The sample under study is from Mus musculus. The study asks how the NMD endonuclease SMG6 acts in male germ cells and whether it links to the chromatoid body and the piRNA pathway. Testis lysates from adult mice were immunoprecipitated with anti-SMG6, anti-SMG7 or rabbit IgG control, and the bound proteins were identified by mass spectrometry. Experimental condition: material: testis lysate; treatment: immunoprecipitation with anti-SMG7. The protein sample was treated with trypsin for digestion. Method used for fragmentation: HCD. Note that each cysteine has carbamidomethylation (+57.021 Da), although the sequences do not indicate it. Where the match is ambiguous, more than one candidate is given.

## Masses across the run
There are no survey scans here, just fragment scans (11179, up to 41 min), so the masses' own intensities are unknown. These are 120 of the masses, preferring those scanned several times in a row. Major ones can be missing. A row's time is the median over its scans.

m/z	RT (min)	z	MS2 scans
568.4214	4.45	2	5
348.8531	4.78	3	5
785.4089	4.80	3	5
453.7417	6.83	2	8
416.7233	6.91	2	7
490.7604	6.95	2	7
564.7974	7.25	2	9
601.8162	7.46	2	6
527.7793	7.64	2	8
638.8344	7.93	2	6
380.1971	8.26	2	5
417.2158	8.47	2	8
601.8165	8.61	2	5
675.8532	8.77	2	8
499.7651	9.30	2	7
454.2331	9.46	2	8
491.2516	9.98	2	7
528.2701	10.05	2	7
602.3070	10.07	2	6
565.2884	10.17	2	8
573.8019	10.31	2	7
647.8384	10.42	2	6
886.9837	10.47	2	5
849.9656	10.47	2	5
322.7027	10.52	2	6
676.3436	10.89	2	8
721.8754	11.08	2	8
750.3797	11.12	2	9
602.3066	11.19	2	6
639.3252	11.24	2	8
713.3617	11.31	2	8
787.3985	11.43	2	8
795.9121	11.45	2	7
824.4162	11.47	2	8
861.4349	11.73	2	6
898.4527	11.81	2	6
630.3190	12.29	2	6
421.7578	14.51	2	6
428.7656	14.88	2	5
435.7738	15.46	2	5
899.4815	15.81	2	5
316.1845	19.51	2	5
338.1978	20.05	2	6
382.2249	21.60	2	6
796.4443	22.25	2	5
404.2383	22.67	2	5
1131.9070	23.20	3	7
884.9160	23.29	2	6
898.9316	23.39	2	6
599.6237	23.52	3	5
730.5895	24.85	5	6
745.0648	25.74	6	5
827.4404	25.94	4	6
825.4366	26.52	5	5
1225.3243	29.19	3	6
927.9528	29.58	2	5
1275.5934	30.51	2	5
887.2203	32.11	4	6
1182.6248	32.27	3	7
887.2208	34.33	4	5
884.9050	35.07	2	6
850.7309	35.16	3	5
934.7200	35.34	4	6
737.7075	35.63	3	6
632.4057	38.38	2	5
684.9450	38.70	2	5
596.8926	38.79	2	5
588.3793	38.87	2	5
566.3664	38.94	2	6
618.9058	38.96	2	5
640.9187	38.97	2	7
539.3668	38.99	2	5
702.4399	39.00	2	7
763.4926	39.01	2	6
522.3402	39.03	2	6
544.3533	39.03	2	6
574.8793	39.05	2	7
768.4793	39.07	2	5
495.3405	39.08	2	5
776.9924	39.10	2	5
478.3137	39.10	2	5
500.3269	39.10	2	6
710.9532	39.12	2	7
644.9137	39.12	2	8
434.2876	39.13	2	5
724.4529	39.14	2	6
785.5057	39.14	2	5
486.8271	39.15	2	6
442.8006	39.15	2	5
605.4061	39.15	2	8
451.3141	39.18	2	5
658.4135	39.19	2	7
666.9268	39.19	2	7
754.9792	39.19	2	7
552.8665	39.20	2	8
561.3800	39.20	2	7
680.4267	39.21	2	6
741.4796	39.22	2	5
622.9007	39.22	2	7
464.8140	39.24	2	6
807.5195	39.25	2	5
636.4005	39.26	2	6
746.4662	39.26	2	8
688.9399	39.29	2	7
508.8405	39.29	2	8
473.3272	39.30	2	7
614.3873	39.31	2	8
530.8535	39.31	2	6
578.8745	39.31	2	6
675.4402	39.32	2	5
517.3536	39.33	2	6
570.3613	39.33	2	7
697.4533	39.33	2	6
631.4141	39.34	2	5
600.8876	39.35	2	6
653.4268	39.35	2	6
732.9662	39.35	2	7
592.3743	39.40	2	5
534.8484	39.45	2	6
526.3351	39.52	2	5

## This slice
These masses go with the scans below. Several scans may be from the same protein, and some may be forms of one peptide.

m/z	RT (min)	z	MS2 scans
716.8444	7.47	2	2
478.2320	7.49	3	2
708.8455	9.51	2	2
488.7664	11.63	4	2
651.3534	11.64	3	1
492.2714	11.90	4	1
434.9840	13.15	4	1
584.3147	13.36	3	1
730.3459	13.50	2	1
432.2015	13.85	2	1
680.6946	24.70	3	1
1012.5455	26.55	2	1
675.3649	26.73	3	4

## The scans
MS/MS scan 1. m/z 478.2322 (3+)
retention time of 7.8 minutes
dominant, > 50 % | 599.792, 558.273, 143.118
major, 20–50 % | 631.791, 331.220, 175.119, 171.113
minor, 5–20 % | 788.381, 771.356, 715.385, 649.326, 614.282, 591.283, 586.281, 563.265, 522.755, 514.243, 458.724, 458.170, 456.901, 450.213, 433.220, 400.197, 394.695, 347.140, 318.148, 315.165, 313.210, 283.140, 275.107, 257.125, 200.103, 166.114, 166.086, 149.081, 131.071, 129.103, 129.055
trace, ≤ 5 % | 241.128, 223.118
Top hit: AVM(ox)AQQPNMDRR
Probability: 99%
Close rivals: none found
Peak labels: 175.119 is y1, 331.220 is y2, 166.114 is y2++, 788.381 is y6, 394.695 is y6++, 458.724 is y7++, 522.755 is y8++, 558.273 is y9++, 631.791 is y10++, 171.113 is b2, 318.148 is b3, 313.210 is y2-H2O, 771.356 is y6-NH3, 450.213 is y7-NH3++, 514.243 is y8-NH3++, 599.792 is y10-CH4SO++, 143.118 is a2, 456.901 is precursor-CH4SO+++, 200.103 is internal AQ, 257.125 is internal QQ, 347.140 is internal M(ox)AQ, 458.170 is internal PNMD

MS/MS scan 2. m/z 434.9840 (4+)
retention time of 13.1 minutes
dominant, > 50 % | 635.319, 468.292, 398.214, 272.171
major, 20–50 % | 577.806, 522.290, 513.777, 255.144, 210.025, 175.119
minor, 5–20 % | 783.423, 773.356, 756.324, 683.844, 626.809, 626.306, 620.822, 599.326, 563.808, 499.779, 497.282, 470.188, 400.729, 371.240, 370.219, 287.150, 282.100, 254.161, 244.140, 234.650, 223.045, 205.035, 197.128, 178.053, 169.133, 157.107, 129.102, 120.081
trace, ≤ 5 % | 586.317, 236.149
Top hit: RSPGVFRPEQDPVPR
Probability: 99%
Close rivals: none found
Peak labels: 175.119 is y1, 272.171 is y2, 371.240 is y3, 468.292 is y4, 234.650 is y4++, 620.822 is y10++, 244.140 is b2, 398.214 is b4, 497.282 is b5, 400.729 is b7++, 513.777 is b9++, 577.806 is b10++, 635.319 is b11++, 683.844 is b12++, 157.107 is y1-H2O, 254.161 is y2-H2O, 255.144 is y2-NH3, 783.423 is b7-NH3, 626.809 is b11-NH3++, 370.219 is a4, 169.133 is internal PV-CO, 197.128 is internal PV, 470.188 is internal PEQD, 120.081 is Imm-F

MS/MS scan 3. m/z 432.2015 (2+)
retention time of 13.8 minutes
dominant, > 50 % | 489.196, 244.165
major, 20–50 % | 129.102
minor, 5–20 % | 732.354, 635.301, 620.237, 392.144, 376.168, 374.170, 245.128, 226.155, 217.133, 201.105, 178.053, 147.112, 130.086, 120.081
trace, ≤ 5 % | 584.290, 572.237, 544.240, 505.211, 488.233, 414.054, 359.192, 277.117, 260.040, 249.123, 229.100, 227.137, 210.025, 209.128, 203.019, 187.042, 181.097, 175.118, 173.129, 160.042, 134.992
Top hit: MPFEDPK
Probability: 99%
Close rivals: none found
Peak labels: 147.112 is y1, 244.165 is y2, 359.192 is y3, 488.233 is y4, 635.301 is y5, 732.354 is y6, 229.100 is b2, 376.168 is b3, 505.211 is b4, 620.237 is b5, 129.102 is y1-H2O, 130.086 is y1-NH3, 226.155 is y2-H2O, 227.137 is y2-NH3, 201.105 is a2, 217.133 is internal PF-CO, 245.128 is internal PF, 249.123 is internal FE-CO, 277.117 is internal FE, 374.170 is internal PFE, 392.144 is internal FED, 489.196 is internal PFED, 120.081 is Imm-F

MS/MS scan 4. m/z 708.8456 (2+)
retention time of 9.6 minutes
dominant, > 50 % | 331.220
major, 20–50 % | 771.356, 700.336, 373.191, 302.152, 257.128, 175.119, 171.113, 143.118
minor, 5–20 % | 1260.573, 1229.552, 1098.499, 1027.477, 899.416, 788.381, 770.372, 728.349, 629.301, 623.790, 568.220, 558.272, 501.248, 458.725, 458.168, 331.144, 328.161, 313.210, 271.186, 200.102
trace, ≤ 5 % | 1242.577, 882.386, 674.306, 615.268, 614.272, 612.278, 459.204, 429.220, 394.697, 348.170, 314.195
Relative to scan 1, this peptide measures about 16.00 Da lighter. Shared peaks include scan 1's b2, y1, y2, y6, y6++, y7++ and y9++. Shifted by that mass, divided by the ion's charge: that scan's b3 to 302.152, y10++ to 623.790.
Top hit: AVMAQQPNMDRR
Probability: 99%
Close rivals: none found
Peak labels: 175.119 is y1, 331.220 is y2, 788.381 is y6, 394.697 is y6++, 458.725 is y7++, 558.272 is y9++, 623.790 is y10++, 171.113 is b2, 302.152 is b3, 373.191 is b4, 501.248 is b5, 629.301 is b6, 1242.577 is b11, 313.210 is y2-H2O, 314.195 is y2-NH3, 429.220 is y3-NH3, 674.306 is y5-NH3, 770.372 is y6-H2O, 771.356 is y6-NH3, 899.416 is y7-NH3, 1027.477 is y8-NH3, 1098.499 is y9-NH3, 1229.552 is y10-NH3, 612.278 is b6-NH3, 143.118 is a2, 700.336 is precursor-NH3++, 200.102 is internal AQ, 328.161 is internal AQQ, 331.144 is internal MAQ, 458.168 is internal PNMD, 459.204 is internal MAQQ, 614.272 is internal PNMDR

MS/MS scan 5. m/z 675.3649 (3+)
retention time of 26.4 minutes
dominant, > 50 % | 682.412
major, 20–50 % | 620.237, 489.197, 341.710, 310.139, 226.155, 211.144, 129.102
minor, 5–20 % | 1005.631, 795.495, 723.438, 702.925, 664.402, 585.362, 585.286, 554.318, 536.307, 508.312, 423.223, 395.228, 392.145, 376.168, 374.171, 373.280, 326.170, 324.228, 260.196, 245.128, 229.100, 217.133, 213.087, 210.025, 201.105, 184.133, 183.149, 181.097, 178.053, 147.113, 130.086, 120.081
Against scan 3, the neutral mass is about 1160.68 Da heavier. Shared peaks include that scan's b2, b3, b5 and y1.
Top hit: MPFEDPKSSPLLPPDLLK
Probability: 99%
Close rivals: none found
Peak labels: 147.113 is y1, 260.196 is y2, 373.280 is y3, 585.362 is y5, 682.412 is y6, 341.710 is y6++, 795.495 is y7, 1005.631 is y9, 702.925 is y13++, 229.100 is b2, 376.168 is b3, 620.237 is b5, 129.102 is y1-H2O, 130.086 is y1-NH3, 664.402 is y6-H2O, 201.105 is a2, 183.149 is internal PL-CO, 211.144 is internal PL, 213.087 is internal DP, 217.133 is internal PF-CO, 226.155 is internal PK, 245.128 is internal PF, 310.139 is internal PPD, 324.228 is internal PLL, 326.170 is internal PDL, 374.171 is internal PFE, 392.145 is internal FED, 423.223 is internal LPPD, 489.197 is internal PFED, 536.307 is internal PPDLL, 120.081 is Imm-F

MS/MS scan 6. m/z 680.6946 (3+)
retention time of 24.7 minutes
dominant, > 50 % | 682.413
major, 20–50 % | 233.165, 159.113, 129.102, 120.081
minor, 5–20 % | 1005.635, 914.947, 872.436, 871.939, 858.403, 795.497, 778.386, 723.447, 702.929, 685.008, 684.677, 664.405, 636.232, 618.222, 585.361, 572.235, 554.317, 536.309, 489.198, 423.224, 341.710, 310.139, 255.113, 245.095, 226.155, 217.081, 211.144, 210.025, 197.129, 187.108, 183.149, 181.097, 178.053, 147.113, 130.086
Against scan 5, this peptide measures about 15.99 Da heavier. Recurring here: scan 5's y1, y5, y6, y6++, y7, y9 and y13++. Shifted by that mass: scan 5's b2 to 245.095, b5 to 636.232.
Top hit: M(ox)PFEDPKSSPLLPPDLLK
Probability: 90%
Close rivals: none found
Peak labels: 147.113 is y1, 585.361 is y5, 682.413 is y6, 341.710 is y6++, 795.497 is y7, 1005.635 is y9, 702.929 is y13++, 245.095 is b2, 636.232 is b5, 129.102 is y1-H2O, 130.086 is y1-NH3, 664.405 is y6-H2O, 181.097 is b2-CH4SO, 572.235 is b5-CH4SO, 618.222 is b5-H2O, 183.149 is internal PL-CO, 211.144 is internal PL, 226.155 is internal PK, 310.139 is internal PPD, 423.224 is internal LPPD, 489.198 is internal PFED, 536.309 is internal PPDLL, 120.081 is Imm-F

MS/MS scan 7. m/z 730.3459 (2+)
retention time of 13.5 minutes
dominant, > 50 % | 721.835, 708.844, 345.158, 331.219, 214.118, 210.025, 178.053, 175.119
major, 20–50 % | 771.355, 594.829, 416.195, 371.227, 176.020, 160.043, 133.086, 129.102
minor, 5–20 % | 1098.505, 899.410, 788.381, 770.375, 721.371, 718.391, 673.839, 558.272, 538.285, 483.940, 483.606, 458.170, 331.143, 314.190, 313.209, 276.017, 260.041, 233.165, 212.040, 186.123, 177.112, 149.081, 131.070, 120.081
Relative to scan 4, this peptide measures about 43.00 Da heavier. Shared peaks include scan 4's y1, y2, y6 and y9++. Shifted by that mass: scan 4's b2 to 214.118, b3 to 345.158, b4 to 416.195.
Top hit: (carb)-AVMAQQPNMDRR
Probability: 90%
Close rivals: none found
Peak labels: 175.119 is y1, 331.219 is y2, 788.381 is y6, 558.272 is y9++, 214.118 is b2, 345.158 is b3, 416.195 is b4, 313.209 is y2-H2O, 314.190 is y2-NH3, 770.375 is y6-H2O, 771.355 is y6-NH3, 899.410 is y7-NH3, 1098.505 is y9-NH3, 186.123 is a2, 721.835 is precursor-NH3++, 331.143 is internal MAQ, 458.170 is internal PNMD

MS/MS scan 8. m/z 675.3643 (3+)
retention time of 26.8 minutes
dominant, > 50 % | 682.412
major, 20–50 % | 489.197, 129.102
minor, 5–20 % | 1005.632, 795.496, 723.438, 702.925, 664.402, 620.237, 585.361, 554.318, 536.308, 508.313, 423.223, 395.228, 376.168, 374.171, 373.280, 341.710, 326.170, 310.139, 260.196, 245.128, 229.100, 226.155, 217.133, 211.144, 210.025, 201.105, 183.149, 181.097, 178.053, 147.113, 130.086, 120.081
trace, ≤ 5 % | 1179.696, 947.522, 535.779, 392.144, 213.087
Same precursor as scan 5 and at about the same time. The peaks in common include that scan's y2, y3, y5, y6, y6++, y7, y9 and y13++.
Top hit: MPFEDPKSSPLLPPDLLK
Probability: 99%
Close rivals: none found
Peak labels: 147.113 is y1, 260.196 is y2, 373.280 is y3, 585.361 is y5, 682.412 is y6, 341.710 is y6++, 795.496 is y7, 1005.632 is y9, 1179.696 is y11, 702.925 is y13++, 229.100 is b2, 376.168 is b3, 620.237 is b5, 129.102 is y1-H2O, 130.086 is y1-NH3, 664.402 is y6-H2O, 201.105 is a2, 183.149 is internal PL-CO, 211.144 is internal PL, 213.087 is internal DP, 217.133 is internal PF-CO, 226.155 is internal PK, 245.128 is internal PF, 310.139 is internal PPD, 326.170 is internal PDL, 374.171 is internal PFE, 392.144 is internal FED, 423.223 is internal LPPD, 489.197 is internal PFED, 536.308 is internal PPDLL, 120.081 is Imm-F

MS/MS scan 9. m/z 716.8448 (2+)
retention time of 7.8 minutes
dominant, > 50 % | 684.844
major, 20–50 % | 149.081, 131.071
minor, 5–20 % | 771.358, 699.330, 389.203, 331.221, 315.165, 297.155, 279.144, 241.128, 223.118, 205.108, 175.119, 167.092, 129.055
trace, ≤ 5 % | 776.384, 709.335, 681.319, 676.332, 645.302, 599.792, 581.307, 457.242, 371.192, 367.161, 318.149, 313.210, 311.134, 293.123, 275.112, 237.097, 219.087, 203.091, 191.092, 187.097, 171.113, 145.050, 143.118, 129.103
Same neutral mass as scan 1, in a different charge state and at about the same time. The peaks in common include scan 1's b2, b3, y1 and y2.
Top hit: AVM(ox)AQQPNMDRR
Probability: 99%
Close rivals: none found
Peak labels: 175.119 is y1, 331.221 is y2, 681.319 is y11++, 171.113 is b2, 318.149 is b3, 645.302 is b6, 313.210 is y2-H2O, 771.358 is y6-NH3, 581.307 is b6-CH4SO, 143.118 is a2, 684.844 is precursor-CH4SO++

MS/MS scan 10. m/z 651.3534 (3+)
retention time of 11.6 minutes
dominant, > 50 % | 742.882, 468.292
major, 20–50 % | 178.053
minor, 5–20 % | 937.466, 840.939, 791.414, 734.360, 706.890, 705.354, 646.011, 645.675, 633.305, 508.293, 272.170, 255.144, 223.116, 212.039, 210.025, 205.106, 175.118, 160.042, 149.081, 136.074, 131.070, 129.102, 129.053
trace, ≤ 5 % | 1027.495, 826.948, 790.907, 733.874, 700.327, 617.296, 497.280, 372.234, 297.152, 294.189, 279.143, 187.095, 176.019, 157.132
Compared with scan 2, this peptide measures about 215.13 Da heavier. Shared peaks include scan 2's y1, y2 and y4. Moved by the same mass, divided by the ion's charge: scan 2's b7++ to 508.293 (b9++ here), b11++ to 742.882 (b13++ here), b12++ to 791.414 (b14++ here).
Top hit: SKRSPGVFRPEQDPVPR
Probability: 90%
Close rivals: none found
Peak labels: 175.118 is y1, 272.170 is y2, 468.292 is y4, 937.466 is y8, 790.907 is y14++, 372.234 is b3, 508.293 is b9++, 742.882 is b13++, 791.414 is b14++, 840.939 is b15++, 255.144 is y2-NH3, 733.874 is b13-H2O++, 734.360 is b13-NH3++, 645.675 is precursor-NH3+++, 646.011 is precursor-NH3+++ isotope

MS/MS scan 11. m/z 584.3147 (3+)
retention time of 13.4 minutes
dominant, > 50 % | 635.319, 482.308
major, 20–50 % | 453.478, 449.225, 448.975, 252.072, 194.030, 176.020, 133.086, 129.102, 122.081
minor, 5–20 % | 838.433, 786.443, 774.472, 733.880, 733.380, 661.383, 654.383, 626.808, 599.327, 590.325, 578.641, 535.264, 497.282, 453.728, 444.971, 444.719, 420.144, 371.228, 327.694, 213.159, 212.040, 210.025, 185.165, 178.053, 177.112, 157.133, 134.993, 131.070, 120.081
Top hit: RSPGVFRPEQDPVPR(me)
Probability: 35%
Close rivals: anything else (confidence 65%)
Peak labels: 482.308 is y4, 497.282 is b5, 635.319 is b11++, 733.380 is b13++, 626.808 is b11-NH3++, 578.641 is precursor-NH3+++, 120.081 is Imm-F, 733.880 is b13++ isotope

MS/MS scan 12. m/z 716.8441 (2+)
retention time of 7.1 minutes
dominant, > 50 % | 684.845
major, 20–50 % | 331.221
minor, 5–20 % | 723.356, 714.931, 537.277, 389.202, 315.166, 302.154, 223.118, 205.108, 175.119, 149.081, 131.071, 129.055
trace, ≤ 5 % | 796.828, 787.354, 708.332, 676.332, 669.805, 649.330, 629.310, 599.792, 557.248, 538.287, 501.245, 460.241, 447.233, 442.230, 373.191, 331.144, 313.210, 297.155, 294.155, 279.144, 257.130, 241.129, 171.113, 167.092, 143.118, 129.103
Same neutral mass as scan 1, at another charge. A modification may sit on another residue here, which would move the fragments between the two sites. Shared peaks include scan 1's b2, y1 and y2.
Top hit: AVMAQQPNM(ox)DRR
Probability: 99%
Close rivals: none found
Peak labels: 175.119 is y1, 331.221 is y2, 171.113 is b2, 302.154 is b3, 373.191 is b4, 501.245 is b5, 629.310 is b6, 313.210 is y2-H2O, 787.354 is y6-NH3, 143.118 is a2, 684.845 is precursor-CH4SO++, 708.332 is precursor-NH3++, 331.144 is internal MAQ

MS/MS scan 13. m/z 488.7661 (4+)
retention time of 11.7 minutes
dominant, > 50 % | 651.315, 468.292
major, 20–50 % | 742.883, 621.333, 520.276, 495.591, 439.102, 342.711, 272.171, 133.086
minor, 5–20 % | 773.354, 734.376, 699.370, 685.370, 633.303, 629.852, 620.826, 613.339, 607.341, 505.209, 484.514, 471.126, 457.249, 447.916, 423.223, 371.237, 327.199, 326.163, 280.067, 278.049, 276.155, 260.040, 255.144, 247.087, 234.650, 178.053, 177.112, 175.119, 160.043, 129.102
Same neutral mass as scan 10, at another charge and at about the same time. Shared peaks include that scan's b13++, y1, y2 and y4.
Top hit: SKRSPGVFRPEQDPVPR
Probability: 99%
Close rivals: none found
Peak labels: 175.119 is y1, 272.171 is y2, 371.237 is y3, 468.292 is y4, 234.650 is y4++, 620.826 is y10++, 613.339 is b6, 685.370 is b12++, 457.249 is b12+++, 742.883 is b13++, 495.591 is b13+++, 255.144 is y2-NH3, 734.376 is b13-NH3++, 484.514 is precursor-NH3++++

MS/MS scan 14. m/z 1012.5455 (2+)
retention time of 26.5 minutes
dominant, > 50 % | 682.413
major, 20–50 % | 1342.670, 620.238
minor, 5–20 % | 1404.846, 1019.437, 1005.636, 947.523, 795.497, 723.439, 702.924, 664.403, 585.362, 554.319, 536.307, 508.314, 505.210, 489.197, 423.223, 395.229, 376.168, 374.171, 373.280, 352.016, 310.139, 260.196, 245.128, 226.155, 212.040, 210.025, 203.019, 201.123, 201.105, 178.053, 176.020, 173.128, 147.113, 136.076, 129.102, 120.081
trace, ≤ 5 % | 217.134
The same neutral mass as scan 5, at another charge and at about the same time. The peaks in common include that scan's y1, y2, y3, y5, y6, y7, y9 and y13++.
Top hit: MPFEDPKSSPLLPPDLLK
Probability: 99%
Close rivals: none found
Peak labels: 147.113 is y1, 260.196 is y2, 373.280 is y3, 585.362 is y5, 682.413 is y6, 795.497 is y7, 1005.636 is y9, 1404.846 is y13, 702.924 is y13++, 376.168 is b3, 505.210 is b4, 620.238 is b5, 1342.670 is b12, 129.102 is y1-H2O, 664.403 is y6-H2O, 201.105 is a2, 217.134 is internal PF-CO, 226.155 is internal PK, 245.128 is internal PF, 310.139 is internal PPD, 374.171 is internal PFE, 423.223 is internal LPPD, 489.197 is internal PFED, 536.307 is internal PPDLL, 120.081 is Imm-F

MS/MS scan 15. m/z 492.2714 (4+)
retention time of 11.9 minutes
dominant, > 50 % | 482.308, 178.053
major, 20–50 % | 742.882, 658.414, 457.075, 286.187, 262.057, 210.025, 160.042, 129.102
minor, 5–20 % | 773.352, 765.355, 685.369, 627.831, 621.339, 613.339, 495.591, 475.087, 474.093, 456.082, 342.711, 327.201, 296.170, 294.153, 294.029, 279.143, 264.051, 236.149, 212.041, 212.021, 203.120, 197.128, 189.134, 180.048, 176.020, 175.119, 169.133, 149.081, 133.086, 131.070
Top hit: SKRSPGVFRPEQDPVPR(me)
Probability: 40%
Close rivals: anything else (confidence 60%)
Peak labels: 189.134 is y1, 286.187 is y2, 482.308 is y4, 627.831 is y10++, 613.339 is b6, 621.339 is b11++, 685.369 is b12++, 742.882 is b13++, 495.591 is b13+++

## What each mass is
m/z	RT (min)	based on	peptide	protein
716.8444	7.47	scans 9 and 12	AVM(ox)AQQPNMDRR	Smg7
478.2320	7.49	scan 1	AVM(ox)AQQPNMDRR	Smg7
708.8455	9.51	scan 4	AVMAQQPNMDRR	Smg7
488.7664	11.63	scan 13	SKRSPGVFRPEQDPVPR	Smg7
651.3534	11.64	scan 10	SKRSPGVFRPEQDPVPR	Smg7
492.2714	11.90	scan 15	SKRSPGVFRPEQDPVPR(me) (only a guess)	Smg7, if the peptide is right
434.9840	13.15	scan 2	RSPGVFRPEQDPVPR	Smg7
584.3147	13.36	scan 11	RSPGVFRPEQDPVPR(me) (only a guess)	Smg7, if the peptide is right
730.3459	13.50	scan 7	(carb)-AVMAQQPNMDRR	Smg7
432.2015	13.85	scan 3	MPFEDPK	Smg7
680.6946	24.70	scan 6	M(ox)PFEDPKSSPLLPPDLLK	Smg7
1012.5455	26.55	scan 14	MPFEDPKSSPLLPPDLLK	Smg7
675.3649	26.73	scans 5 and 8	MPFEDPKSSPLLPPDLLK	Smg7

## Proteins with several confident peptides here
- Scans 1, 2, 3, 4, 5, 6, 7, 8, 9, 10, 12, 13 and 14: 5 peptides of Nonsense-mediated mRNA decay factor SMG7 (Smg7, Q5RJH6). These scans cover residues 833-879 of its 1138 residues. Scans 11 and 15 may belong here too.